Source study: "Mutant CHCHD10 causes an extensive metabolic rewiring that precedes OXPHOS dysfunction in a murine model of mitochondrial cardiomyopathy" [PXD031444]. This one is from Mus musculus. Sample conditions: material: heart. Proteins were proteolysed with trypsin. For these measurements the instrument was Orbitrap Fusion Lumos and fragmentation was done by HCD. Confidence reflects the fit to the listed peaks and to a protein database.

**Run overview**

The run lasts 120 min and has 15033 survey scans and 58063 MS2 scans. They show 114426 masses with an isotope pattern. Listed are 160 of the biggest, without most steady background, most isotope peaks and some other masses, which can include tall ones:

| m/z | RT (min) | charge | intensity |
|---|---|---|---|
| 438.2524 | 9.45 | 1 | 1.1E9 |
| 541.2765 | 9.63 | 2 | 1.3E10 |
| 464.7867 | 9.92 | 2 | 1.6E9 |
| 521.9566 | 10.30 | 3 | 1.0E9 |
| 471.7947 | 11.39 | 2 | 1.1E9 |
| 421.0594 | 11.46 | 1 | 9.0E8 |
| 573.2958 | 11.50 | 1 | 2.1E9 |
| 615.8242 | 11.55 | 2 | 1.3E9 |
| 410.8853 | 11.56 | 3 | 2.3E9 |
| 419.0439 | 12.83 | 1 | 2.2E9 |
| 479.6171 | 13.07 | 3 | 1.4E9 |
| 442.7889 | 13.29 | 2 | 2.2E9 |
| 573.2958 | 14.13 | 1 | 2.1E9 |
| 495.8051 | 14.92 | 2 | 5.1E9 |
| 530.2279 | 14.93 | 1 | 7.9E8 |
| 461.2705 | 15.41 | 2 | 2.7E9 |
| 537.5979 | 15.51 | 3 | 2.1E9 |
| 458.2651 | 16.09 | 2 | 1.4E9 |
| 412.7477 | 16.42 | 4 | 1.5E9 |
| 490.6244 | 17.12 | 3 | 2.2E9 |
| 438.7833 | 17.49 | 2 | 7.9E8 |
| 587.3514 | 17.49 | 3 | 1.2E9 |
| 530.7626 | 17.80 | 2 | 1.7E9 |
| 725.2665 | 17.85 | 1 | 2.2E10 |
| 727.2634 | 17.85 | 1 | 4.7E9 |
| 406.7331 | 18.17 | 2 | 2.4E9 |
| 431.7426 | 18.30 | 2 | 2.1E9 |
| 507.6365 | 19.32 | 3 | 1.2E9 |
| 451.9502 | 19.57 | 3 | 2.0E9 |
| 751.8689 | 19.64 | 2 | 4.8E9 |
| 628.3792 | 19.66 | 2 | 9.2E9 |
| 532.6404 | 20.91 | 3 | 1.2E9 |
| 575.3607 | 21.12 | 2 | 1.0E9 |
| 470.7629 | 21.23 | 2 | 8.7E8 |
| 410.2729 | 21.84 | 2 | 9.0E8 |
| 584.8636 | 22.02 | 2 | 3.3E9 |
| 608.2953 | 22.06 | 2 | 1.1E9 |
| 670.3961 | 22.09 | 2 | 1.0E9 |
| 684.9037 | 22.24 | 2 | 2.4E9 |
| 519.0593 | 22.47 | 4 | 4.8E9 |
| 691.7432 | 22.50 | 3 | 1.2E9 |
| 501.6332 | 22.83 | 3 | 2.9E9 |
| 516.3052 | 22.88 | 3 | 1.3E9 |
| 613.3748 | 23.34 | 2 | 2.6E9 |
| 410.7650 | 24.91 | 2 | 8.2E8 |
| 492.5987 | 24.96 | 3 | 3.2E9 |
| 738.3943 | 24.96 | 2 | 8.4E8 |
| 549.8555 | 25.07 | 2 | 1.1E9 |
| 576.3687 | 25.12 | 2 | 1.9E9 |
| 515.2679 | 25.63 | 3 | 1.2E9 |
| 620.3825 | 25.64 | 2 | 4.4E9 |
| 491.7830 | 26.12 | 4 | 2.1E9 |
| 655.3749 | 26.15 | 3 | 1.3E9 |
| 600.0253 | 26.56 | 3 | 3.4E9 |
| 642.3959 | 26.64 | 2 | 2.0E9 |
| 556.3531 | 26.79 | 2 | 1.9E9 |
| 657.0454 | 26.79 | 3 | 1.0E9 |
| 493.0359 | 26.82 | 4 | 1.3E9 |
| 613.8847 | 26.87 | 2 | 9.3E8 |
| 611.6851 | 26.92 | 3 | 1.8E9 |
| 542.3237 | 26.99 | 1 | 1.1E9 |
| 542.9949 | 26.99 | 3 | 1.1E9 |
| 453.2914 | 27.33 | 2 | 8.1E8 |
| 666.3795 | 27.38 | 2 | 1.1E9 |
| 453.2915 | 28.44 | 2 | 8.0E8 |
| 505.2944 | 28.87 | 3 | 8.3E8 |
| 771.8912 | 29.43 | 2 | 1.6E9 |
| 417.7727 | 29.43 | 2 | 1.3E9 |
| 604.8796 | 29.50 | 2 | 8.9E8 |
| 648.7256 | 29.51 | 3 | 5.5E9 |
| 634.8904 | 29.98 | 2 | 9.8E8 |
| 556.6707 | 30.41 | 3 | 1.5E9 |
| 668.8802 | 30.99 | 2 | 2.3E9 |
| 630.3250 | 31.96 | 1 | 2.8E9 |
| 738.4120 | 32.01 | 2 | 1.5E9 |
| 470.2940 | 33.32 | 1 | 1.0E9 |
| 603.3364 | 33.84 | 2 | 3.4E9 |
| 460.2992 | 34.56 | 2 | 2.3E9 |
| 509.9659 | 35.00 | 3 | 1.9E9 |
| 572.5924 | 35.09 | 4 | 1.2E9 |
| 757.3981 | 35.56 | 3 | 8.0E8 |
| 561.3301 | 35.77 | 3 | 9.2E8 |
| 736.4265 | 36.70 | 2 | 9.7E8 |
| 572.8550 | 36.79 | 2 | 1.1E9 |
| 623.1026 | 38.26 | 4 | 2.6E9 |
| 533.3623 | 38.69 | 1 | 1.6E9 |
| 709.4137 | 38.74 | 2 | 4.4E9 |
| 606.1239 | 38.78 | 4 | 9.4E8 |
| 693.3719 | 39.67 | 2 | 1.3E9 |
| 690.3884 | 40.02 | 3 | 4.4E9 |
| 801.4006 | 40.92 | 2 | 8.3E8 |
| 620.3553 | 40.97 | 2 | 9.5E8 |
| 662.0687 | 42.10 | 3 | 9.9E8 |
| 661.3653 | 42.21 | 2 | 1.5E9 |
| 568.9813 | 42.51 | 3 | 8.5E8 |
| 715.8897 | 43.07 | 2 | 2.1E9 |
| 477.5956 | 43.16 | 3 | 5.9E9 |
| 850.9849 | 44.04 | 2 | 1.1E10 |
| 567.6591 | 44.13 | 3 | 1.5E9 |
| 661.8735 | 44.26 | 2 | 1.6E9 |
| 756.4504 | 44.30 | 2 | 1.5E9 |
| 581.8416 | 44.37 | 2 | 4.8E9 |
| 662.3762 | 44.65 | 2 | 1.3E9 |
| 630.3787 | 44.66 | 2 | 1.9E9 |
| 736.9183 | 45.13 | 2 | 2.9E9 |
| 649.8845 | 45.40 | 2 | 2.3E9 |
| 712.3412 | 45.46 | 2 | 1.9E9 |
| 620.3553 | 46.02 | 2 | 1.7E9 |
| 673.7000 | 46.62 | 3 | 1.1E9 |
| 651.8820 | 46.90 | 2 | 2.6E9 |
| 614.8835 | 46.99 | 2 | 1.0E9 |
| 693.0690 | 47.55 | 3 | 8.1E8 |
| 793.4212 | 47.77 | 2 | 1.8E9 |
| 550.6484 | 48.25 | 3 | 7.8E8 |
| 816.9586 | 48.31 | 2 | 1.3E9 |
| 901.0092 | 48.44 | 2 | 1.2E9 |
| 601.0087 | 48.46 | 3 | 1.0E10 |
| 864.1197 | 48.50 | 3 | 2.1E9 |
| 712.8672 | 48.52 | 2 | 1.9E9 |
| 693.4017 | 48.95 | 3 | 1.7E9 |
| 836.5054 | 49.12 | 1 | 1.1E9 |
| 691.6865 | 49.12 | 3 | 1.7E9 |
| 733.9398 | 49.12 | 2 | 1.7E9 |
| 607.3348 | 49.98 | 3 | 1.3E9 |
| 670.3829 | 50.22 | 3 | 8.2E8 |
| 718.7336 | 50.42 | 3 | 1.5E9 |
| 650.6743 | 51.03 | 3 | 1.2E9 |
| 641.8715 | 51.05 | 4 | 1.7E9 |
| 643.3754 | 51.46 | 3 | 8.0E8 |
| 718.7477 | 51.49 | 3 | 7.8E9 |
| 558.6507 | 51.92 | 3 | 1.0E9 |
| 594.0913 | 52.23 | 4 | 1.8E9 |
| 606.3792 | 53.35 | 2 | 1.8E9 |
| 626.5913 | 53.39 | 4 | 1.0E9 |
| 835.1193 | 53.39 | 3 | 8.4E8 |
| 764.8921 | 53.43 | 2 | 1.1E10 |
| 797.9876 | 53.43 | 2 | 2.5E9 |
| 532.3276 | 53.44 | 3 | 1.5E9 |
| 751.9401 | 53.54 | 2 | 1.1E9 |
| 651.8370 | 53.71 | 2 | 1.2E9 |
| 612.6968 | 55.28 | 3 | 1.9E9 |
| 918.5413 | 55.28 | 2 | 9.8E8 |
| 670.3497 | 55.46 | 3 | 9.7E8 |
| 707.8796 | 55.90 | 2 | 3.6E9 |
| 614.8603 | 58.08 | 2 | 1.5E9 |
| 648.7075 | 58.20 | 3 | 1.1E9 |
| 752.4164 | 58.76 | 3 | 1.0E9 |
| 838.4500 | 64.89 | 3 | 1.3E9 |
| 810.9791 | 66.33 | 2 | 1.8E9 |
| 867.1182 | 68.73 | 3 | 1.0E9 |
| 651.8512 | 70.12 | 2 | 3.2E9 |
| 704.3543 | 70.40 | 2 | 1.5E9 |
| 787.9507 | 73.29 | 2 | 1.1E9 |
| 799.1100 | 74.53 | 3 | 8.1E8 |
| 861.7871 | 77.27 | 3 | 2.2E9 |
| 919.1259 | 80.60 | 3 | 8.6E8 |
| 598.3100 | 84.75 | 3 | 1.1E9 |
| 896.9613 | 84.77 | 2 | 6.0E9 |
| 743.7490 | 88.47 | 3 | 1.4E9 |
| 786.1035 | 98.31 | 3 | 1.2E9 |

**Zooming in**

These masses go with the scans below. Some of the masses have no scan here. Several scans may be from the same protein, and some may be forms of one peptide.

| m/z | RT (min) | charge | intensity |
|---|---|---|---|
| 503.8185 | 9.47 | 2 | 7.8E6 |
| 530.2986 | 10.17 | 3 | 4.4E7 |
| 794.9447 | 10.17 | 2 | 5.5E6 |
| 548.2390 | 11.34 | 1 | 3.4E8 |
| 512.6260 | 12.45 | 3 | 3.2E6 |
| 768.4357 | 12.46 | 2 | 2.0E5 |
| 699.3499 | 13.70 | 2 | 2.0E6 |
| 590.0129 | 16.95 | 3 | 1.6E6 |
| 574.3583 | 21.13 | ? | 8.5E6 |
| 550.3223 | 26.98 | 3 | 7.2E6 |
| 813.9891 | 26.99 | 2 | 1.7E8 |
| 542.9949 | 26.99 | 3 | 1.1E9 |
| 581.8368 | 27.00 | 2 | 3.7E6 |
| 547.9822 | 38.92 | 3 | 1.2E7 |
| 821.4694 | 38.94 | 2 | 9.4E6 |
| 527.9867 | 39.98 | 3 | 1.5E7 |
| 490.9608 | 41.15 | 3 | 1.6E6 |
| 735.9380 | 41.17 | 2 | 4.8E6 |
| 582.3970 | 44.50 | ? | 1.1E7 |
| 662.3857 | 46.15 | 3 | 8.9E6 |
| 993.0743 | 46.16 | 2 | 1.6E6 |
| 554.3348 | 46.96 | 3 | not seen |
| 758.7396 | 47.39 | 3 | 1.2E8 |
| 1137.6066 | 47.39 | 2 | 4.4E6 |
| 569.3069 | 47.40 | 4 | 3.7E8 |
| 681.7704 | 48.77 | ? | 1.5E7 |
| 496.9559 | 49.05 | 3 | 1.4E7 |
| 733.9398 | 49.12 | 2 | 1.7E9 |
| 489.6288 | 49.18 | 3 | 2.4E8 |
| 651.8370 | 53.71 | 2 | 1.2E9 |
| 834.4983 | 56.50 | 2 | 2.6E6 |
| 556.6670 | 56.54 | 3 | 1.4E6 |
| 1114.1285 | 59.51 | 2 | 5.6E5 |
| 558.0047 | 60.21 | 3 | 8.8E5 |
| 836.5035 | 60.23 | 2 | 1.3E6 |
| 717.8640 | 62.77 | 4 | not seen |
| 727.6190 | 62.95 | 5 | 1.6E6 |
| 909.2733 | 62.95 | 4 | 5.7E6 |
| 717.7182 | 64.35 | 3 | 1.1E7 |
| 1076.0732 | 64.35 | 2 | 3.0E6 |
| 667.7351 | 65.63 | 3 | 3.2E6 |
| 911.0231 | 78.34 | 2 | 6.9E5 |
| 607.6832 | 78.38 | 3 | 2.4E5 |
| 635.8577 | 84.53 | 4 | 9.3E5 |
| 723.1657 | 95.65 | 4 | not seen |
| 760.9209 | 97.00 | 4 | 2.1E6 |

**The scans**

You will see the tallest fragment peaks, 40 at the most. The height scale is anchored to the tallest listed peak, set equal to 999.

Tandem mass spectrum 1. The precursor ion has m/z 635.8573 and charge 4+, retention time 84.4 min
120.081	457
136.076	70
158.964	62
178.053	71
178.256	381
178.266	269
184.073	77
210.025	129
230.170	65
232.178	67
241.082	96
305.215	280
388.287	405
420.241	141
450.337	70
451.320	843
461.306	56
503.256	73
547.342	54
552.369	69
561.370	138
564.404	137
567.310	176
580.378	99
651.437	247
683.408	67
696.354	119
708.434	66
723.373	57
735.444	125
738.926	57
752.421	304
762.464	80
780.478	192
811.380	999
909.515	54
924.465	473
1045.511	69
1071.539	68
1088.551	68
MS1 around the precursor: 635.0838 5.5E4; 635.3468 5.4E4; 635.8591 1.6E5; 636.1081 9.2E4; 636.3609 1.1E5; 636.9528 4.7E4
Likeliest peptide: [+304.2071]-DFEDLFK[+304.2071]QEESLK[+304.2071] - high, 99%
Peak labels: 120.08 [F immonium], 305.22 [tag ion], 420.24 [b1], 451.32 [y1], 561.37 [internal K[+304.2071]Q], 564.40 [y2], 567.31 [b2], 580.38 [internal FK[+304.2071]], 651.44 [y3], 696.35 [b3], 708.43 [internal FK[+304.2071]Q], 735.44 [y7^2], 752.42 [b7^2], 762.46 [y4-18], 780.48 [y4], 811.38 [b4], 909.52 [y5], 924.47 [b5], 1071.54 [b6]

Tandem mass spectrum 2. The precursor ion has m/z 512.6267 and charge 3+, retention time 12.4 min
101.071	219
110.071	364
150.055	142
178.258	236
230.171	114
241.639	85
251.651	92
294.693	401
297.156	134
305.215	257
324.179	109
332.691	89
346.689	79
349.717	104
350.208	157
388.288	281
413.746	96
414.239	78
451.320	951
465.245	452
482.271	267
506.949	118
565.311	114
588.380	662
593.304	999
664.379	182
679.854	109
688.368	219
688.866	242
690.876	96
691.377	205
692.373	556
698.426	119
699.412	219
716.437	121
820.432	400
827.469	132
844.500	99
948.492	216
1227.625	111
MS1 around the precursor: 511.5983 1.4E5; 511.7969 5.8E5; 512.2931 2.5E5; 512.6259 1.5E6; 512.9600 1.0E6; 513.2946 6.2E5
Likeliest peptide: [+304.2071]-C[+57.0215]QVQQHK[+304.2071] - high, 99%
Peak labels: 101.07 [Q immonium], 110.07 [H immonium], 294.69 [y2^2], 305.22 [tag ion], 350.21 [y3-17^2], 414.24 [y4-17^2], 451.32 [y1], 465.25 [b1], 506.95 [precursor-17^3], 565.31 [a2], 588.38 [y2], 593.30 [b2], 664.38 [a3], 692.37 [b3], 698.43 [y3-18], 699.41 [y3-17], 716.44 [y3], 820.43 [b4], 827.47 [y4-17], 844.50 [y4], 948.49 [b5]

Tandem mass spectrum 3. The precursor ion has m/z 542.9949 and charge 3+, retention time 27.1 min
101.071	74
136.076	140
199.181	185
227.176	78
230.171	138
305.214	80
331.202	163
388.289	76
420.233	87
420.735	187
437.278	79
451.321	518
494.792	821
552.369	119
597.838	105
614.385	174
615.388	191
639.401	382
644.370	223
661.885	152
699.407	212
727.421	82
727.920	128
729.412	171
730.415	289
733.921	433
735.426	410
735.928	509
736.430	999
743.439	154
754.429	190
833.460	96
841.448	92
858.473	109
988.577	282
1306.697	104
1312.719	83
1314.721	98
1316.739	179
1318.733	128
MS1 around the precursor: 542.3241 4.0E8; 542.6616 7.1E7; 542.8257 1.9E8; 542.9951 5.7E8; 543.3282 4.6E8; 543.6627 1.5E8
Likeliest peptide: [+304.2071]-RAEVLDSTK[+304.2071] - high, 99%
Peak labels: 305.21 [tag ion], 331.20 [b3^2], 437.28 [b5^2], 451.32 [y1], 494.79 [b6^2], 552.37 [y2], 639.40 [y3], 644.37 [b3-17], 743.44 [b4-17], 754.43 [y4], 988.58 [b6]

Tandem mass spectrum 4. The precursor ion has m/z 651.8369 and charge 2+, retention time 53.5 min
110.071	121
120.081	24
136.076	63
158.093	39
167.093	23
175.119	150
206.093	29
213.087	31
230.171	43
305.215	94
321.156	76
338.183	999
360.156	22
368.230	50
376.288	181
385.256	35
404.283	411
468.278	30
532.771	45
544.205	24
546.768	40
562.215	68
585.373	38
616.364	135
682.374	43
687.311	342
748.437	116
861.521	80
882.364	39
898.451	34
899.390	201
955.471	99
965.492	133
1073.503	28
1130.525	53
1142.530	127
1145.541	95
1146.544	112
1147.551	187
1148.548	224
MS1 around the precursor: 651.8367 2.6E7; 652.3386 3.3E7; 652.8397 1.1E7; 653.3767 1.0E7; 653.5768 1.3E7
Likeliest peptide: [+304.2071]-VPDFSDYR - high, 98%
Peak labels: 120.08 [F immonium], 136.08 [Y immonium], 158.09 [y1-17], 175.12 [y1], 213.09 [internal PD], 305.22 [tag ion], 321.16 [y2-17], 338.18 [y2], 360.16 [internal PDF], 376.29 [a1], 404.28 [b1], 562.22 [internal PDFSD], 616.36 [b3], 687.31 [y5], 882.36 [y7-17], 899.39 [y7], 965.49 [b6]
Probably mixed in: [+304.2071]-YVDSEGHLYTVPIR, charge 3, m/z 651.69; its peaks: 385.26 [y3], 585.37 [y5], 682.37 [b3], 748.44 [y6], 861.52 [y7], 898.45 [b5], 955.47 [b6]

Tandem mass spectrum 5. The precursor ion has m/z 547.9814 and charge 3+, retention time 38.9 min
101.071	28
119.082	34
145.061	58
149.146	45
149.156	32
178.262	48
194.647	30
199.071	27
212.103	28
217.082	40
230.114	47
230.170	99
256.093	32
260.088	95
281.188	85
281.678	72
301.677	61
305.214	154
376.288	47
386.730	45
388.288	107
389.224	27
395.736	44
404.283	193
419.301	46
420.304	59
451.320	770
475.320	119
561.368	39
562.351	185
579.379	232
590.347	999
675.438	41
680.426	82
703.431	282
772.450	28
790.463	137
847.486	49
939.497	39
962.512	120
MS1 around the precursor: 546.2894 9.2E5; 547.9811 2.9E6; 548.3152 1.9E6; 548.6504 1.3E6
Likeliest peptide: [+304.2071]-VADISGDTQK[+304.2071] - high, 99%
Peak labels: 101.07 [Q immonium], 145.06 [internal SG], 199.07 [internal DT-18], 212.10 [internal TQ-18], 217.08 [internal DT], 230.11 [internal TQ], 260.09 [internal SGD], 281.68 [y2-17^2], 305.21 [tag ion], 376.29 [a1], 389.22 [y4-18^2], 404.28 [b1], 451.32 [y1], 475.32 [b2], 561.37 [y2-18], 562.35 [a3], 579.38 [y2], 590.35 [b3], 675.44 [a4], 680.43 [y3], 703.43 [b4], 772.45 [b5-18], 790.46 [b5], 847.49 [b6], 962.51 [b7]

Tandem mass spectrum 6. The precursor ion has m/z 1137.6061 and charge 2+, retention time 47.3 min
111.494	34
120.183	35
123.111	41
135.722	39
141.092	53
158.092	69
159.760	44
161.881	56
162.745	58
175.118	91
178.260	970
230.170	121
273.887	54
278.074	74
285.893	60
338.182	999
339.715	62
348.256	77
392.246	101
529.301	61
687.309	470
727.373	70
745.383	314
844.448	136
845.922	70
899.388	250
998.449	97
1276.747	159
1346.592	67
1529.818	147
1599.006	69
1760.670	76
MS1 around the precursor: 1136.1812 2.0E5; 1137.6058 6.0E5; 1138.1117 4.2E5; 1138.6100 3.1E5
Relative to scan 4, the neutral mass is about 971.54 Da heavier. The peaks in common include scan 4's y1, y2, y5 and y7.
Likeliest peptide: [+304.2071]-SHTDVK[+304.2071]VPDFSDYR - high, 99%
Peak labels: 158.09 [y1-17], 175.12 [y1], 338.18 [y2], 392.25 [b1], 529.30 [b2], 687.31 [y5], 727.37 [b4-18], 745.38 [b4], 844.45 [b5], 899.39 [y7], 998.45 [y8], 1276.75 [b6], 1529.82 [y10]

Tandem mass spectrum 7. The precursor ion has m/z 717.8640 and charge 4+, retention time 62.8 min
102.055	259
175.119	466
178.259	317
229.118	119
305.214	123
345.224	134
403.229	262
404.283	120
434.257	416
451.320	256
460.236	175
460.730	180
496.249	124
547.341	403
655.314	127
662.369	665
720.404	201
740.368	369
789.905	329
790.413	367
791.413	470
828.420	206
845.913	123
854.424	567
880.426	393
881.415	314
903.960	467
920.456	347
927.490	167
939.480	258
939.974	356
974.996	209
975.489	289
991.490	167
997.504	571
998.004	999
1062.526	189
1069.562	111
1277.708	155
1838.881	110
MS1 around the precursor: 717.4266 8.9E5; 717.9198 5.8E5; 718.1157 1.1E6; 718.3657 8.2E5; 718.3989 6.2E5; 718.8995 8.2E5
Likeliest peptide: [+304.2071]-EIDQ[+0.9840]EAAVEVSQLRDPQHDLDR - high, 98%
Peak labels: 102.06 [E immonium], 175.12 [y1], 229.12 [internal ID], 305.21 [tag ion], 403.23 [y3], 434.26 [b1], 547.34 [b2], 655.31 [y5], 662.37 [b3], 740.37 [y12^2], 789.91 [y13^2], 790.41 [y13^2 iso1], 791.41 [b4], 845.91 [y14-17^2], 854.42 [y14^2], 880.43 [y7], 903.96 [y15^2], 920.46 [b5], 939.48 [y16^2], 939.97 [y16^2 iso1], 975.00 [y17^2], 991.49 [b6], 1062.53 [b7]

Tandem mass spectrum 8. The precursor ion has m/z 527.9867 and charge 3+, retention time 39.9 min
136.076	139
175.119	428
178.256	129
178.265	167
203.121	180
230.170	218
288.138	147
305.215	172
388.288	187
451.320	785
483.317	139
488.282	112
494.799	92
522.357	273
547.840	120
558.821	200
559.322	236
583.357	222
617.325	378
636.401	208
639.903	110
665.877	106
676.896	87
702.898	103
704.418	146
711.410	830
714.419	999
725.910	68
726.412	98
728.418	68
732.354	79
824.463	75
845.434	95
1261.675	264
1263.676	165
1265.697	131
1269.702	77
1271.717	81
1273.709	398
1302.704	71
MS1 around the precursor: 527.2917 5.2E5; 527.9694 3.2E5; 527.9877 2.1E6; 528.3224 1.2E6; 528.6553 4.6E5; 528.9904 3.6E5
Likeliest peptide: [+304.2071]-K[+304.2071]IDEALER - high, 99%
Peak labels: 175.12 [y1], 305.22 [tag ion], 483.32 [b3^2], 488.28 [y4], 547.84 [b4^2], 583.36 [b5^2], 617.33 [y5], 639.90 [b6^2], 704.42 [b7^2], 732.35 [y6], 845.43 [y7]

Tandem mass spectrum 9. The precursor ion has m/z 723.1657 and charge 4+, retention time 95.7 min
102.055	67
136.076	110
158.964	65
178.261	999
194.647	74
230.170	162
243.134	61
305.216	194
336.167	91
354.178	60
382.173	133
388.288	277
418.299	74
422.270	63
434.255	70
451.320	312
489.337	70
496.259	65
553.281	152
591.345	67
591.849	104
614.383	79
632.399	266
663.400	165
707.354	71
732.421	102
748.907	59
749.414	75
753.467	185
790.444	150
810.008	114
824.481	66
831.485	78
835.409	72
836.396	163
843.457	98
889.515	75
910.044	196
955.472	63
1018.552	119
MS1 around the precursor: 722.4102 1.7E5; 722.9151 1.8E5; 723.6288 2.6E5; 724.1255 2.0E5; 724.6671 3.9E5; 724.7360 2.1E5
Likeliest peptide: [+304.2071]-IAENVK[+304.2071]LELAEVEDNYK[+304.2071] - high, 99%
Peak labels: 102.06 [E immonium], 136.08 [Y immonium], 305.22 [tag ion], 418.30 [b1], 451.32 [y1], 489.34 [b2], 614.38 [y2], 632.40 [b6^2], 732.42 [b4], 753.47 [b8^2], 810.01 [b9^2], 831.49 [b5], 843.46 [y4], 910.04 [b11^2], 955.47 [y5-17]

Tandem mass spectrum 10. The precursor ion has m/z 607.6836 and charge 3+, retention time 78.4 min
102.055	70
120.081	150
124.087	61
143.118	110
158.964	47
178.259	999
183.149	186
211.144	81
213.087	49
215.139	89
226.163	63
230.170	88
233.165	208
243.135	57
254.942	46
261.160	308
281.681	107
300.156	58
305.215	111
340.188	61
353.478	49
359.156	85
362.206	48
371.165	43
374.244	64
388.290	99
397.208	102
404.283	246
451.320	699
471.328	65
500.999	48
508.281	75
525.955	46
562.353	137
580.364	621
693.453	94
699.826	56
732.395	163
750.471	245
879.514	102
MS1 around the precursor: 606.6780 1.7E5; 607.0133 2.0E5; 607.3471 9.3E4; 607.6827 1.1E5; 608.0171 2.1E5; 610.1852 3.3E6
Likeliest peptide: IFLTEQPLEGLEK[+304.2071] - high, 99%
Peak labels: 102.06 [E immonium], 120.08 [F immonium], 183.15 [internal PL-28], 211.14 [internal PL], 215.14 [internal LT], 226.16 [y1^2], 233.17 [a2], 243.14 [internal LE], 261.16 [b2], 281.68 [y2-18^2], 300.16 [internal LEG], 305.22 [tag ion], 340.19 [internal PLE], 359.16 [internal TEQ], 362.21 [internal FLT], 374.24 [b3], 397.21 [internal PLEG], 451.32 [y1], 562.35 [y2-18], 580.36 [y2], 693.45 [y3], 732.40 [b6], 750.47 [y4], 879.51 [y5]

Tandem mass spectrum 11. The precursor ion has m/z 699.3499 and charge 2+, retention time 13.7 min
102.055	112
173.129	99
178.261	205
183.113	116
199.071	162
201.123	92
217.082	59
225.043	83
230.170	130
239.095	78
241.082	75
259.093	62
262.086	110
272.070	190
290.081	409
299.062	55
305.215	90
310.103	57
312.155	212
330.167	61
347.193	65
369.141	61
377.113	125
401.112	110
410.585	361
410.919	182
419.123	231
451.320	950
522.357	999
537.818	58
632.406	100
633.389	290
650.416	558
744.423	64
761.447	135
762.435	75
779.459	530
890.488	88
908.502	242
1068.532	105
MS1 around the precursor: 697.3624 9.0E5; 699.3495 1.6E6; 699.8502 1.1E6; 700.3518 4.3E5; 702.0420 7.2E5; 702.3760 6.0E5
Likeliest peptide: LSEC[+57.0215]EEQAK[+304.2071] - high, 99%
Peak labels: 102.06 [E immonium], 173.13 [a2], 183.11 [b2-18], 199.07 [internal SE-18], 201.12 [b2], 217.08 [internal SE], 241.08 [internal EE-18], 259.09 [internal EE], 262.09 [internal EC[+57.0215]-28], 272.07 [internal EC[+57.0215]-18], 290.08 [internal EC[+57.0215]], 305.22 [tag ion], 312.16 [b3-18], 330.17 [b3], 377.11 [internal SEC[+57.0215]], 401.11 [internal EC[+57.0215]E-18], 419.12 [internal EC[+57.0215]E], 451.32 [y1], 522.36 [y2], 632.41 [y3-18], 633.39 [y3-17], 650.42 [y3], 761.45 [y4-18], 762.44 [y4-17], 779.46 [y4], 890.49 [y5-18], 908.50 [y5], 1068.53 [y6]

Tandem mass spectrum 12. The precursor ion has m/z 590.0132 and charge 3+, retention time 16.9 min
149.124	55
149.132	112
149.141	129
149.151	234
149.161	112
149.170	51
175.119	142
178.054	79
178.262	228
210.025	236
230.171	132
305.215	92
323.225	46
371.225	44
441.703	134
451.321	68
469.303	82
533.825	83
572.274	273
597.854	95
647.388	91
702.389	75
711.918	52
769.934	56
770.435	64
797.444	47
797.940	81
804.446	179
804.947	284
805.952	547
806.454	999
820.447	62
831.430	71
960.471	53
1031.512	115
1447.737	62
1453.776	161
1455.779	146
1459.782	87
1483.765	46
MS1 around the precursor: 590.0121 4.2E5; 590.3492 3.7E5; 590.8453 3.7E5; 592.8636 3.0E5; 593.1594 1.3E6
Likeliest peptide: [+304.2071]-K[+304.2071]AEEQVQATR - fairly high, 90%
Peak labels: 175.12 [y1], 305.22 [tag ion], 469.30 [b3^2], 533.83 [b4^2], 597.85 [b5^2], 647.39 [b6^2], 702.39 [y6], 831.43 [y7], 960.47 [y8], 1031.51 [y9]

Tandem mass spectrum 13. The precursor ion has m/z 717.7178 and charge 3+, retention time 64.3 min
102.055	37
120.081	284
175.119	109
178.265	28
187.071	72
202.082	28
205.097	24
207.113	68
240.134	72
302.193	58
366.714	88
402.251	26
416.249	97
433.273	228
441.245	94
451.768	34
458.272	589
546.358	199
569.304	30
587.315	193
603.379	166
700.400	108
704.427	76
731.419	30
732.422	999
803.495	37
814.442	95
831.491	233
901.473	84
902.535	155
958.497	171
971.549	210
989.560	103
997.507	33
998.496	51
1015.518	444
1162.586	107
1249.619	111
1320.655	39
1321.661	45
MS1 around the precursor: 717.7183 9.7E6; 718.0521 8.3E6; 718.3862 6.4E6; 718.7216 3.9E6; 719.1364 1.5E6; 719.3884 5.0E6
Likeliest peptide: [+304.2071]-QLGEVASFGGSNIEPSVR - high, 99%
Peak labels: 102.06 [E immonium], 120.08 [F immonium], 175.12 [y1], 187.07 [internal GE], 202.08 [internal SN], 205.10 [internal FG], 433.27 [b1], 441.25 [y4-17], 458.27 [y4], 546.36 [b2], 569.30 [y5-18], 587.32 [y5], 603.38 [b3], 700.40 [y6], 704.43 [a4], 732.42 [b4], 803.50 [a5], 814.44 [y7], 831.49 [b5], 901.47 [y8], 902.54 [b6], 958.50 [y9], 971.55 [b7-18], 989.56 [b7], 997.51 [y10-18], 998.50 [y10-17], 1015.52 [y10], 1162.59 [y11], 1249.62 [y12], 1320.66 [y13], 1321.66 [y13 iso1]

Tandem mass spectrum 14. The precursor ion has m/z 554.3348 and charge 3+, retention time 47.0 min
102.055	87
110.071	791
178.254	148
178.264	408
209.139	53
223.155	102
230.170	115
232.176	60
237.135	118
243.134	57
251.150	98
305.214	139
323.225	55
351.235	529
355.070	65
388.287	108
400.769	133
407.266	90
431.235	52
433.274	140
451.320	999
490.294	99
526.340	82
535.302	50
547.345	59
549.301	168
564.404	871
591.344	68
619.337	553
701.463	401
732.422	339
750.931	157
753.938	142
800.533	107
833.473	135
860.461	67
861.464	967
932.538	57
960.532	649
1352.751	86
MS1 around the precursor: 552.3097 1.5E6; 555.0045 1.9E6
Likeliest peptide: [+304.2071]-QGELEVHLK[+304.2071] - high, 99%
Peak labels: 102.06 [E immonium], 110.07 [H immonium], 209.14 [internal VH-28], 223.16 [internal HL-28], 237.14 [internal VH], 243.13 [internal EL], 251.15 [internal HL], 305.21 [tag ion], 351.24 [y3^2], 400.77 [y4^2], 433.27 [b1], 451.32 [y1], 490.29 [b2], 549.30 [b7^2], 564.40 [y2], 591.34 [a3], 619.34 [b3], 701.46 [y3], 732.42 [b4], 800.53 [y4], 833.47 [a5], 861.46 [b5], 932.54 [a6], 960.53 [b6]

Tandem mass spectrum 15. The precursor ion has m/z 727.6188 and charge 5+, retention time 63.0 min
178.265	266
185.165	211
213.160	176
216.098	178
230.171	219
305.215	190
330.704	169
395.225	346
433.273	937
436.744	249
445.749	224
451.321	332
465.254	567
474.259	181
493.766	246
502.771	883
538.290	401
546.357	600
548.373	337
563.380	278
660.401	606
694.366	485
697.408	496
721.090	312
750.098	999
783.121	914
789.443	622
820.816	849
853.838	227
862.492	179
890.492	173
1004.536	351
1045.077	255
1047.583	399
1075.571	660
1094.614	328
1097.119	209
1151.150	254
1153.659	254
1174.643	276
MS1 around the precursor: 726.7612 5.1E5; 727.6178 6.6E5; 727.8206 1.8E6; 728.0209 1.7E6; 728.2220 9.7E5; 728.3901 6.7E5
Likeliest peptide: [+304.2071]-QLNETGGAVLVSAPIRPEEQDK[+304.2071]LEK[+304.2071] - high, 99%
Peak labels: 185.17 [internal VL-28], 213.16 [internal VL], 216.10 [internal TGG], 305.22 [tag ion], 433.27 [b1], 451.32 [y1], 546.36 [b2], 563.38 [y4^2], 660.40 [b3], 697.41 [y12^3], 721.09 [y13^3], 750.10 [y14^3], 783.12 [y15^3], 789.44 [b4], 820.82 [y16^3], 853.84 [y17^3], 862.49 [y9^2], 890.49 [b5], 1004.54 [b7], 1047.58 [a8], 1075.57 [b8], 1174.64 [b9]

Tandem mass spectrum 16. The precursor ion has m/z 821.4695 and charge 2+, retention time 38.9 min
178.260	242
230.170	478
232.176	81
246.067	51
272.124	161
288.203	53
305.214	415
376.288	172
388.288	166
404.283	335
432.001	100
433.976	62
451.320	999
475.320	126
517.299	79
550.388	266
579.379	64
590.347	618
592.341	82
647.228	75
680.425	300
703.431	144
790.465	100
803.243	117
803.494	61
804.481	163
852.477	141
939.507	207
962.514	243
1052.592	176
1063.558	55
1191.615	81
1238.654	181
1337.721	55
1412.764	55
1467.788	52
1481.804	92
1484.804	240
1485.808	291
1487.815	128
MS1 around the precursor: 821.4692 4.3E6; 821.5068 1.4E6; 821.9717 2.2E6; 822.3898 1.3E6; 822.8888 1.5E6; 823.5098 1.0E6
Same neutral mass as scan 5, in a different charge state and at about the same time. The peaks in common include scan 5's b2, b3, b4, b5, b7, y1, y2 and y3.
Likeliest peptide: [+304.2071]-VADISGDTQK[+304.2071] - high, 99%
Peak labels: 305.21 [tag ion], 376.29 [a1], 404.28 [b1], 451.32 [y1], 475.32 [b2], 579.38 [y2], 590.35 [b3], 680.43 [y3], 703.43 [b4], 790.47 [b5], 852.48 [y5], 939.51 [y6], 962.51 [b7], 1052.59 [y7], 1063.56 [b8], 1191.62 [b9], 1238.65 [y9]

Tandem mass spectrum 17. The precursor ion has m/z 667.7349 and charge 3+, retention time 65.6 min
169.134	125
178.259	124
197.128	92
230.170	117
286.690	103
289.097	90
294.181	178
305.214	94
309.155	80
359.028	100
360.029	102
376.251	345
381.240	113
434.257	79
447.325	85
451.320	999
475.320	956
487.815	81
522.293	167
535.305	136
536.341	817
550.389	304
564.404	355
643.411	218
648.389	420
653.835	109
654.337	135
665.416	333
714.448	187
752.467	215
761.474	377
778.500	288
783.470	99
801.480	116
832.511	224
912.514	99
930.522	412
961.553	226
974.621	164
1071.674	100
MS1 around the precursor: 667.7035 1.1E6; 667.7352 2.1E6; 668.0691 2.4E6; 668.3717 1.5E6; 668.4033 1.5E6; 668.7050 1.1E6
Likeliest peptide: [+304.2071]-AVPAASEPPVLDVK[+304.2071] - high, 99%
Peak labels: 169.13 [internal VP-28], 197.13 [internal VP], 294.18 [internal PPV], 305.21 [tag ion], 376.25 [b1], 381.24 [y4-17^2], 447.33 [a2], 451.32 [y1], 475.32 [b2], 487.82 [y6^2], 522.29 [internal PPVLD], 536.34 [y7^2], 550.39 [y2], 643.41 [b4], 648.39 [y3-17], 665.42 [y3], 714.45 [b5], 761.47 [y4-17], 778.50 [y4], 783.47 [b6-18], 801.48 [b6], 912.51 [b7-18], 930.52 [b7], 974.62 [y6], 1071.67 [y7]

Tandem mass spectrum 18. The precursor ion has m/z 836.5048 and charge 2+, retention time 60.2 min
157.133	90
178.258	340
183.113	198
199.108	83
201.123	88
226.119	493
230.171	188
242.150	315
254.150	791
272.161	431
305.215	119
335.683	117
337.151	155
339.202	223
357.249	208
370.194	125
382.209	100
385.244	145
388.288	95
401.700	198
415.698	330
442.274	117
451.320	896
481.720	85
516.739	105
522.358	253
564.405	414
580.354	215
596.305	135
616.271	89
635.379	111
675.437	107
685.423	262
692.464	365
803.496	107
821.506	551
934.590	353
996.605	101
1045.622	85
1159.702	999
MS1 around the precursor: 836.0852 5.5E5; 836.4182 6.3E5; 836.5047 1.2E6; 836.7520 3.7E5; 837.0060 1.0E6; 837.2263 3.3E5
Likeliest peptide: LSALQPQIEQLK[+304.2071] - high, 99%
Peak labels: 183.11 [b2-18], 201.12 [b2], 226.12 [internal QP], 242.15 [internal LQ], 254.15 [b3-18], 272.16 [b3], 305.22 [tag ion], 339.20 [internal LQP], 357.25 [a4], 385.24 [b4], 451.32 [y1], 564.41 [y2], 580.35 [y7^2], 596.31 [internal PQIEQ], 635.38 [y8-18^2], 675.44 [y3-17], 692.46 [y3], 803.50 [y4-18], 821.51 [y4], 934.59 [y5], 1045.62 [y6-17], 1159.70 [y7]

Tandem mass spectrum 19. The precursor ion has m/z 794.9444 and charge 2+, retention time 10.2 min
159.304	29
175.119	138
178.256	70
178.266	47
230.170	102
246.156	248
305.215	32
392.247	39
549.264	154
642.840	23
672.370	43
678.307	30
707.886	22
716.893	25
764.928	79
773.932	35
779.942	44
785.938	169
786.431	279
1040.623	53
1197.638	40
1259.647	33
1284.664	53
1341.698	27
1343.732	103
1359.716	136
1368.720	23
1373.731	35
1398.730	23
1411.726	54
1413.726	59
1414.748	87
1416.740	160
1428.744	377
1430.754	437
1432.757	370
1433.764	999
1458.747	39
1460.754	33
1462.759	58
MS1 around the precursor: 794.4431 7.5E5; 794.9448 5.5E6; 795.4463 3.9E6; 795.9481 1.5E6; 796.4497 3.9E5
Likeliest peptide: [+304.2071]-SSK[+304.2071]ESSEAR - high, 99%
Peak labels: 175.12 [y1], 246.16 [y2], 305.22 [tag ion], 392.25 [b1], 549.26 [y5], 672.37 [b7^2], 678.31 [y6], 707.89 [b8^2], 785.94 [precursor-18^2], 786.43 [precursor-17^2], 1040.62 [b4], 1197.64 [y8], 1343.73 [b7]

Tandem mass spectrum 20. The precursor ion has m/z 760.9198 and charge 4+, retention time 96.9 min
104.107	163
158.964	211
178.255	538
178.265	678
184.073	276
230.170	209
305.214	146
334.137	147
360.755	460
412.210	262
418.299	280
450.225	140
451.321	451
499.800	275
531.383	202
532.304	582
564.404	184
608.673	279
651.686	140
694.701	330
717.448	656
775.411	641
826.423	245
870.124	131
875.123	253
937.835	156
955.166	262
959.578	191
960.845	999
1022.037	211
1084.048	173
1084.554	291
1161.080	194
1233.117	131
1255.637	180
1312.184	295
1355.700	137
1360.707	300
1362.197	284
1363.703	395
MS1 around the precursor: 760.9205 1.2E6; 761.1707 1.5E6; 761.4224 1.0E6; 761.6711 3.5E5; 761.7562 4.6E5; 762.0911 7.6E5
Likeliest peptide: [+304.2071]-ILADLEEENRNLQAEYDRLK[+304.2071] - high, 99%
Peak labels: 305.21 [tag ion], 360.76 [y3^2], 418.30 [b1], 451.32 [y1], 499.80 [y5^2], 531.38 [b2], 564.40 [y2], 608.67 [y12^3], 651.69 [y13^3], 694.70 [y14^3], 717.45 [b4], 775.41 [y16^3], 826.42 [b18^3], 875.12 [y19^3], 959.58 [b6], 1022.04 [b15^2], 1161.08 [b17^2], 1255.64 [y18^2], 1312.18 [y19^2]

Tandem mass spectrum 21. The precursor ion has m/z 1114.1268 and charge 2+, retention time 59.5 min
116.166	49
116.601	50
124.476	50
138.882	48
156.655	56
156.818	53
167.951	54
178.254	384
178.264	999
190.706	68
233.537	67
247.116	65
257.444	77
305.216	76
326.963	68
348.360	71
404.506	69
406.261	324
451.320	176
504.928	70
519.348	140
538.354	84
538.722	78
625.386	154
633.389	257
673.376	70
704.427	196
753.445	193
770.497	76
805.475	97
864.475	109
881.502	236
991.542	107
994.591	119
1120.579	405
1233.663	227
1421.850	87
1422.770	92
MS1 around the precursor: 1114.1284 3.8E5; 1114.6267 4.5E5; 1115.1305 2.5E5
Likeliest peptide: [+304.2071]-TLNATGEEIIQQSSK[+304.2071] - high, 99%
Peak labels: 305.22 [tag ion], 406.26 [b1], 451.32 [y1], 519.35 [b2], 538.35 [y2], 625.39 [y3], 633.39 [b3], 704.43 [b4], 753.45 [y4], 805.48 [b5], 864.48 [y5-17], 881.50 [y5], 991.54 [b7], 994.59 [y6], 1120.58 [b8], 1233.66 [b9], 1422.77 [y10]

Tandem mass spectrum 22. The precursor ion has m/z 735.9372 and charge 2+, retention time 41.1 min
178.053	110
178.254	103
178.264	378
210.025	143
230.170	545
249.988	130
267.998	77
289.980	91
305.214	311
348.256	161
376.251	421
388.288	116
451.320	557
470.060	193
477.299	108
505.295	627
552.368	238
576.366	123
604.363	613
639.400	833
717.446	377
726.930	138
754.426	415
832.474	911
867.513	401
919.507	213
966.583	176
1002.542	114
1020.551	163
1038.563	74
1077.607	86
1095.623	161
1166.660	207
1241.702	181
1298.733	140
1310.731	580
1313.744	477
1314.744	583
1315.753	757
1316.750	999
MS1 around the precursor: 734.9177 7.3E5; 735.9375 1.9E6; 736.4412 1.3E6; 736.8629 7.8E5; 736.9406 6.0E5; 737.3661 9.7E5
Against scan 3, the neutral mass is about 156.10 Da lighter. Shared peaks include that scan's y1, y2, y3 and y4. Shifted by that mass: that scan's b6 to 832.47 (b5 here).
Likeliest peptide: [+304.2071]-AEVLDSTK[+304.2071] - high, 99%
Peak labels: 305.21 [tag ion], 348.26 [a1], 376.25 [b1], 451.32 [y1], 477.30 [a2], 505.30 [b2], 552.37 [y2], 576.37 [a3], 604.36 [b3], 639.40 [y3], 717.45 [b4], 726.93 [precursor-18^2], 754.43 [y4], 832.47 [b5], 867.51 [y5], 919.51 [b6], 966.58 [y6], 1002.54 [b7-18], 1020.55 [b7], 1077.61 [y7-18], 1095.62 [y7]

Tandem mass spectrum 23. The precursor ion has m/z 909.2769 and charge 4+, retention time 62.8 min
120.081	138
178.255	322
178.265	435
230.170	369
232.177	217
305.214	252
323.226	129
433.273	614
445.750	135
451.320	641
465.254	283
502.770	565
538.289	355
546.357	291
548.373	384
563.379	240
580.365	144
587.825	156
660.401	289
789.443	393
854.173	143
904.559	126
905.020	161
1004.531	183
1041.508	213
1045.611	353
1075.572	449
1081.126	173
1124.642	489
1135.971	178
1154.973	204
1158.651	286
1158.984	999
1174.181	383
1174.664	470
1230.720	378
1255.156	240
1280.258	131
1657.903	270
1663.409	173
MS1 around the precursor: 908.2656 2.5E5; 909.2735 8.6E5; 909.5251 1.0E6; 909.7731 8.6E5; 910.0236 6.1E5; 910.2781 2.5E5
Same neutral mass as scan 15, at another charge and at about the same time. Recurring here: that scan's b1, b2, b3, b4, b7, b8, y1 and y4^2.
Likeliest peptide: [+304.2071]-QLNETGGAVLVSAPIRPEEQDK[+304.2071]LEK[+304.2071] - high, 99%
Peak labels: 305.21 [tag ion], 433.27 [b1], 451.32 [y1], 546.36 [b2], 563.38 [y4^2], 580.37 [y2], 660.40 [b3], 789.44 [b4], 905.02 [precursor-17^4], 1004.53 [b7], 1045.61 [y12^2], 1075.57 [b8], 1081.13 [y13^2], 1124.64 [y14^2], 1174.18 [y15^2], 1230.72 [y16^2], 1255.16 [b21^2], 1280.26 [y17^2]

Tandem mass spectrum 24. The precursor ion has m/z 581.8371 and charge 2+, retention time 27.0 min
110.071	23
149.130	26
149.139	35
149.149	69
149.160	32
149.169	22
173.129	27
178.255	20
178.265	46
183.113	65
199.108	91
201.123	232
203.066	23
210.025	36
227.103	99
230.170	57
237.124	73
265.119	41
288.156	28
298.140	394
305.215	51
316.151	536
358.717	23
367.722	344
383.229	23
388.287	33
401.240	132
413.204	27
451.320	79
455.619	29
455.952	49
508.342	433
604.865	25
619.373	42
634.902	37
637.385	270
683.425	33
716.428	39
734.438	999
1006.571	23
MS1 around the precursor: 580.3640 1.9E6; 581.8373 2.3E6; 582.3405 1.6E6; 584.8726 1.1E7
Likeliest peptide: LSDIPEGK[+304.2071] - high, 99%
Peak labels: 173.13 [a2], 183.11 [b2-18], 199.11 [internal PE-28], 201.12 [b2], 203.07 [internal SD], 227.10 [internal PE], 288.16 [a3], 298.14 [b3-18], 305.22 [tag ion], 316.15 [b3], 358.72 [y4-18^2], 367.72 [y4^2], 413.20 [internal SDIP], 451.32 [y1], 508.34 [y2], 619.37 [y3-18], 637.39 [y3], 716.43 [y4-18], 734.44 [y4]

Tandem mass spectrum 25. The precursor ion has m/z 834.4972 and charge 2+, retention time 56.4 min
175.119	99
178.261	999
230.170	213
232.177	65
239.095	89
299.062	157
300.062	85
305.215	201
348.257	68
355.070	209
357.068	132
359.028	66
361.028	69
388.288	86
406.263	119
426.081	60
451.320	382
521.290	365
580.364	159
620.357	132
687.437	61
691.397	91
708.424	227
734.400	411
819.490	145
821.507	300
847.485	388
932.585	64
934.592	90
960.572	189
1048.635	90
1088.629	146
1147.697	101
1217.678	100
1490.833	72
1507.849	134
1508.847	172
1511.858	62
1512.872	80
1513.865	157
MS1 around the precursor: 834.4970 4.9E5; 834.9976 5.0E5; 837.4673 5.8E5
Likeliest peptide: [+304.2071]-TDVNILQEK[+304.2071] - high, 99%
Peak labels: 305.22 [tag ion], 406.26 [b1], 451.32 [y1], 521.29 [b2], 580.36 [y2], 620.36 [b3], 691.40 [y3-17], 708.42 [y3], 734.40 [b4], 819.49 [a5], 821.51 [y4], 847.49 [b5], 934.59 [y5], 960.57 [b6], 1048.64 [y6], 1088.63 [b7], 1147.70 [y7], 1217.68 [b8]

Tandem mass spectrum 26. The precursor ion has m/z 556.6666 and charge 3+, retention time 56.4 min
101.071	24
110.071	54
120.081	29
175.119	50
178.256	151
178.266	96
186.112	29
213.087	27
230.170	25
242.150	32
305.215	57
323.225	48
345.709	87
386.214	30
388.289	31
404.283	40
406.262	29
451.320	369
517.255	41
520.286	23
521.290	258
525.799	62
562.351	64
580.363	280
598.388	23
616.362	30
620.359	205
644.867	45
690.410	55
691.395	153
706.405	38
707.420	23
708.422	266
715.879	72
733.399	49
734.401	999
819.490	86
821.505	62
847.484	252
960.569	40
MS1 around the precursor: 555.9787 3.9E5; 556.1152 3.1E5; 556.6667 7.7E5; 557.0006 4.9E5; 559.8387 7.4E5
Same neutral mass as scan 25, in a different charge state and at about the same time. The peaks in common include scan 25's b3, b4, b5, b6, y1, y2, y3 and y4.
Likeliest peptide: [+304.2071]-TDVNILQEK[+304.2071] - high, 99%
Peak labels: 101.07 [Q immonium], 242.15 [internal LQ], 305.22 [tag ion], 345.71 [y3-18^2], 406.26 [b1], 451.32 [y1], 521.29 [b2], 562.35 [y2-18], 580.36 [y2], 620.36 [b3], 690.41 [y3-18], 691.40 [y3-17], 706.41 [a4], 708.42 [y3], 734.40 [b4], 819.49 [a5], 821.51 [y4], 847.48 [b5], 960.57 [b6]

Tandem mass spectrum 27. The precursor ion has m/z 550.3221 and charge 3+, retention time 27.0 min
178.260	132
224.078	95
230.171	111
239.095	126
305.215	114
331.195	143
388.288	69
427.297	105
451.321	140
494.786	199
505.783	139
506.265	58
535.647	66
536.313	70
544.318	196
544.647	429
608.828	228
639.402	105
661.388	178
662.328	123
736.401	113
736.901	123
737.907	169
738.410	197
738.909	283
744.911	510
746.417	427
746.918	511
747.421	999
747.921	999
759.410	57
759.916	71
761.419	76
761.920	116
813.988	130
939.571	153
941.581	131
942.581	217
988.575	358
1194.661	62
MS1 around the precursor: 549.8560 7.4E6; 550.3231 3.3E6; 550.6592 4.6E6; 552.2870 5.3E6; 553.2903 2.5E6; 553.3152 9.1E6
Likeliest peptide: unidentified

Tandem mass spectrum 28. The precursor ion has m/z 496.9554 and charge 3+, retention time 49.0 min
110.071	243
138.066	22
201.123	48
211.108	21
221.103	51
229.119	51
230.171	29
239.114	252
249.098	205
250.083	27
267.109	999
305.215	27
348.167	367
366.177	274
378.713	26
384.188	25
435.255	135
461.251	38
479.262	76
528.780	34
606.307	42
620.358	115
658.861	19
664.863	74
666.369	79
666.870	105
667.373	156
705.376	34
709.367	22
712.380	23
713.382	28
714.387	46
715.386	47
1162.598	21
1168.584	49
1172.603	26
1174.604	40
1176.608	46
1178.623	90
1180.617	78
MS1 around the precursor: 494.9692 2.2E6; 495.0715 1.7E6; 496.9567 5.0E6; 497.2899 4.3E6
Likeliest peptide: unassigned

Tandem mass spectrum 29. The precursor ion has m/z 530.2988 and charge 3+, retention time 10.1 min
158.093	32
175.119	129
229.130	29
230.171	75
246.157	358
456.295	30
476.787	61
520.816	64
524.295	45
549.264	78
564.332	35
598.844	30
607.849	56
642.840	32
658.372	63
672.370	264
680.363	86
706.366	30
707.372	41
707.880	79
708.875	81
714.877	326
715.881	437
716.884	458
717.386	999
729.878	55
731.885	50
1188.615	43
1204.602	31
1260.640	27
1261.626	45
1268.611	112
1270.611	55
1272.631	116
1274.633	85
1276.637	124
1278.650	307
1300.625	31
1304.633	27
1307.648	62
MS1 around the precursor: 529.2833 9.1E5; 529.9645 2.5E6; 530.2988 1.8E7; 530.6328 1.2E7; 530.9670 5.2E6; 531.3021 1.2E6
The same neutral mass as scan 19, at another charge and at about the same time. Recurring here: that scan's b7^2, y1, y2 and y5.
Likeliest peptide: [+304.2071]-SSK[+304.2071]ESSEAR - high, 99%
Peak labels: 158.09 [y1-17], 175.12 [y1], 229.13 [y2-17], 246.16 [y2], 456.30 [b3^2], 520.82 [b4^2], 524.30 [precursor-18^3], 549.26 [y5], 564.33 [b5^2], 598.84 [b6-18^2], 607.85 [b6^2], 672.37 [b7^2]

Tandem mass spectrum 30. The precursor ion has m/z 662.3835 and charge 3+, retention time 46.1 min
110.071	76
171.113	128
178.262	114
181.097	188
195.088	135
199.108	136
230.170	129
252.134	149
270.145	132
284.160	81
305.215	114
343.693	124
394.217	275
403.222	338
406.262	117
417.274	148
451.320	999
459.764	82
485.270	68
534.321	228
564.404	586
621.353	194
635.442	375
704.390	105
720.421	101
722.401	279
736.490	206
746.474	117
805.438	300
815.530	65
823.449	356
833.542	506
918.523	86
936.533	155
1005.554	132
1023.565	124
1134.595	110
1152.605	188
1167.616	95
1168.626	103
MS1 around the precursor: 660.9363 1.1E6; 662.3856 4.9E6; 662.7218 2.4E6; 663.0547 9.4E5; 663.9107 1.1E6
Likeliest peptide: [+304.2071]-TQSTTLSEPTAIK[+304.2071] - high, 99%
Peak labels: 171.11 [internal PT-28], 181.10 [internal PT-18], 199.11 [internal PT], 252.13 [internal PTA-18], 270.15 [internal PTA], 305.22 [tag ion], 403.22 [internal STTL], 406.26 [b1], 417.27 [y5^2], 451.32 [y1], 534.32 [b2], 564.40 [y2], 621.35 [b3], 635.44 [y3], 704.39 [b4-18], 722.40 [b4], 736.49 [y4], 805.44 [b5-18], 815.53 [y5-18], 823.45 [b5], 833.54 [y5], 918.52 [b6-18], 936.53 [b6], 1005.55 [b7-18], 1023.57 [b7], 1134.60 [b8-18], 1152.61 [b8]

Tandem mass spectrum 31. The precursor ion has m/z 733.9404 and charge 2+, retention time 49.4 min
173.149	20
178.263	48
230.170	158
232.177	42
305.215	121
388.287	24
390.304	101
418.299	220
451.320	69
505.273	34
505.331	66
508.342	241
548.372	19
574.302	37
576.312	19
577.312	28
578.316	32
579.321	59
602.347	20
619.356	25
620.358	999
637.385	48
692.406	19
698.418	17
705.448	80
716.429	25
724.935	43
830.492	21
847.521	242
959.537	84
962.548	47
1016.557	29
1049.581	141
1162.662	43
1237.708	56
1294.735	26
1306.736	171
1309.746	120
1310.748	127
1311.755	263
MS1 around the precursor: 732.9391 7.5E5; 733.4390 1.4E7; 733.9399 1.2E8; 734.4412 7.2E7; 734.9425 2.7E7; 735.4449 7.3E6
Relative to scan 24, this peptide measures about 304.21 Da heavier. Recurring here: that scan's y1, y2 and y3. Moved by the same mass: scan 24's b2 to 505.33, b3 to 620.36.
Likeliest peptide: [+304.2071]-LSDIPEGK[+304.2071] - high, 99%
Peak labels: 305.22 [tag ion], 390.30 [a1], 418.30 [b1], 451.32 [y1], 505.33 [b2], 508.34 [y2], 602.35 [b3-18], 620.36 [b3], 637.39 [y3], 716.43 [y4-18], 724.94 [precursor-18^2], 830.49 [b5], 847.52 [y5], 959.54 [b6], 962.55 [y6], 1016.56 [b7], 1049.58 [y7]

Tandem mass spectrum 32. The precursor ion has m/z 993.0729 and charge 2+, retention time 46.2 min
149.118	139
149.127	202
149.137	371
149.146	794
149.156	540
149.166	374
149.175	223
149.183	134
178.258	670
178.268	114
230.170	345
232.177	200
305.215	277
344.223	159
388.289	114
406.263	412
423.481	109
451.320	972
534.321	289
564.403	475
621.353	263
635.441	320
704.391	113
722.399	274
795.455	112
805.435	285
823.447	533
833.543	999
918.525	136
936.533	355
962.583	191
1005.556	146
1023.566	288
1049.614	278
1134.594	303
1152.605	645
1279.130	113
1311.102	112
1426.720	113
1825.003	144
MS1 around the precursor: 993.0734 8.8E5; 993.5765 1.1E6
The same neutral mass as scan 30, in a different charge state and at about the same time. Recurring here: that scan's b5, b6, b7, b8, y1, y2, y3 and y5.
Likeliest peptide: [+304.2071]-TQSTTLSEPTAIK[+304.2071] - high, 99%
Peak labels: 305.22 [tag ion], 406.26 [b1], 451.32 [y1], 534.32 [b2], 564.40 [y2], 621.35 [b3], 635.44 [y3], 704.39 [b4-18], 722.40 [b4], 795.46 [a5], 805.44 [b5-18], 823.45 [b5], 833.54 [y5], 918.53 [b6-18], 936.53 [b6], 962.58 [y6], 1005.56 [b7-18], 1023.57 [b7], 1049.61 [y7], 1134.59 [b8-18], 1152.61 [b8]

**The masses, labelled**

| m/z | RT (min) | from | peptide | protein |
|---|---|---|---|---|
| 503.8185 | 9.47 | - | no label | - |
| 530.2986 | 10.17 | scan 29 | [+304.2071]-SSK[+304.2071]ESSEAR | Uqcrfs1 |
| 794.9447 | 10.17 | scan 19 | [+304.2071]-SSK[+304.2071]ESSEAR | Uqcrfs1 |
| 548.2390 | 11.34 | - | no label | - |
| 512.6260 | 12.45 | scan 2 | [+304.2071]-C[+57.0215]QVQQHK[+304.2071] | Dmd |
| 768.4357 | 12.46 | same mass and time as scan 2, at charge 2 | [+304.2071]-C[+57.0215]QVQQHK[+304.2071] | Dmd |
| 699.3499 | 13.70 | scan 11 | LSEC[+57.0215]EEQAK[+304.2071] | Snd1 |
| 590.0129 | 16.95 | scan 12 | [+304.2071]-K[+304.2071]AEEQVQATR | Tax1bp1 |
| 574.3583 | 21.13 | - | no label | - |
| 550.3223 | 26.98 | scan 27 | no label | - |
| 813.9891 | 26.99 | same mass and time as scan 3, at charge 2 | [+304.2071]-RAEVLDSTK[+304.2071] | Uqcrfs1 |
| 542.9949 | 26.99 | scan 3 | [+304.2071]-RAEVLDSTK[+304.2071] | Uqcrfs1 |
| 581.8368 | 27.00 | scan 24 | LSDIPEGK[+304.2071] | Uqcrfs1 |
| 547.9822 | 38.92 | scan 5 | [+304.2071]-VADISGDTQK[+304.2071] | Snd1 |
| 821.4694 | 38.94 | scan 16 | [+304.2071]-VADISGDTQK[+304.2071] | Snd1 |
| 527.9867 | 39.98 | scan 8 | [+304.2071]-K[+304.2071]IDEALER | Dmd |
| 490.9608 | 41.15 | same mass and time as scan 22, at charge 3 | [+304.2071]-AEVLDSTK[+304.2071] | Uqcrfs1 |
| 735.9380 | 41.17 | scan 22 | [+304.2071]-AEVLDSTK[+304.2071] | Uqcrfs1 |
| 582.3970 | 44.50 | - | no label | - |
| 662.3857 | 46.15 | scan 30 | [+304.2071]-TQSTTLSEPTAIK[+304.2071] | Dmd |
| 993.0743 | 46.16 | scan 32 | [+304.2071]-TQSTTLSEPTAIK[+304.2071] | Dmd |
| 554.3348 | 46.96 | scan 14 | [+304.2071]-QGELEVHLK[+304.2071] | Dmd |
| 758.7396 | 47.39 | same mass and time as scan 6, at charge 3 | [+304.2071]-SHTDVK[+304.2071]VPDFSDYR | Uqcrfs1 |
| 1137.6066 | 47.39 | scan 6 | [+304.2071]-SHTDVK[+304.2071]VPDFSDYR | Uqcrfs1 |
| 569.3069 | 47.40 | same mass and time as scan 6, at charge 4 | [+304.2071]-SHTDVK[+304.2071]VPDFSDYR | Uqcrfs1 |
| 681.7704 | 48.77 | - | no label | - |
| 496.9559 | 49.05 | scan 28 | no label | - |
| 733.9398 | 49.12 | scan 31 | [+304.2071]-LSDIPEGK[+304.2071] | Uqcrfs1 |
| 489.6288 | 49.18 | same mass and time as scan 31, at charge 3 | [+304.2071]-LSDIPEGK[+304.2071] | Uqcrfs1 |
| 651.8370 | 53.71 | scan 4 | [+304.2071]-VPDFSDYR | Uqcrfs1 |
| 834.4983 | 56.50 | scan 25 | [+304.2071]-TDVNILQEK[+304.2071] | Dmd |
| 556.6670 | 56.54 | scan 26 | [+304.2071]-TDVNILQEK[+304.2071] | Dmd |
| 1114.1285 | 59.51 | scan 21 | [+304.2071]-TLNATGEEIIQQSSK[+304.2071] | Dmd |
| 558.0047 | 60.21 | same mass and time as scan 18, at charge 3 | LSALQPQIEQLK[+304.2071] | Dmd |
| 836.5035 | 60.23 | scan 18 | LSALQPQIEQLK[+304.2071] | Dmd |
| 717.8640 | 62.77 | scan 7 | [+304.2071]-EIDQ[+0.9840]EAAVEVSQLRDPQHDLDR | Uqcrfs1 |
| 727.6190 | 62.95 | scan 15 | [+304.2071]-QLNETGGAVLVSAPIRPEEQDK[+304.2071]LEK[+304.2071] | Dmd |
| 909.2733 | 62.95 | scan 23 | [+304.2071]-QLNETGGAVLVSAPIRPEEQDK[+304.2071]LEK[+304.2071] | Dmd |
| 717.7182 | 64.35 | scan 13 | [+304.2071]-QLGEVASFGGSNIEPSVR | Dmd |
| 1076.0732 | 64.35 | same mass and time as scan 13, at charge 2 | [+304.2071]-QLGEVASFGGSNIEPSVR | Dmd |
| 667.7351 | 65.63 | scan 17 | [+304.2071]-AVPAASEPPVLDVK[+304.2071] | Uqcrfs1 |
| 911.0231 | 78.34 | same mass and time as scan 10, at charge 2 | IFLTEQPLEGLEK[+304.2071] | Dmd |
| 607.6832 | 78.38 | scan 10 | IFLTEQPLEGLEK[+304.2071] | Dmd |
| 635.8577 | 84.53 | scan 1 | [+304.2071]-DFEDLFK[+304.2071]QEESLK[+304.2071] | Dmd |
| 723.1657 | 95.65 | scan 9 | [+304.2071]-IAENVK[+304.2071]LELAEVEDNYK[+304.2071] | Tax1bp1 |
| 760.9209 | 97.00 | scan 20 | [+304.2071]-ILADLEEENRNLQAEYDRLK[+304.2071] | Dmd |

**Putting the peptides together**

- Scans 1, 2, 8, 10, 13, 14, 15, 18, 20, 21, 23, 25, 26, 30 and 32: 12 peptides of Dystrophin (Dmd, P11531). These scans cover residues 490-496, 857-869, 882-893, 2029-2041, 2163-2186, 2269-2293, 2313-2321, 2864-2876, 2921-2928, 3240-3257 and 3502-3521 of its 3678 residues.
- Scans 3, 4, 6, 7, 17, 19, 22, 24, 29 and 31: 8 peptides of Cytochrome b-c1 complex subunit Rieske, mitochondrial (Uqcrfs1, Q9CR68). These scans cover residues 33-46, 79-110, 156-163 and 183-204 of its 274 residues.
- Scans 5, 11 and 16: 2 peptides of Staphylococcal nuclease domain-containing protein 1 (Snd1, Q78PY7). These scans cover residues 149-157 and 504-513 of its 910 residues.
- Scans 9 and 12: 2 peptides of Tax1-binding protein 1 homolog (Tax1bp1, Q3UKC1). These scans cover residues 358-367 and 574-590 of its 814 residues.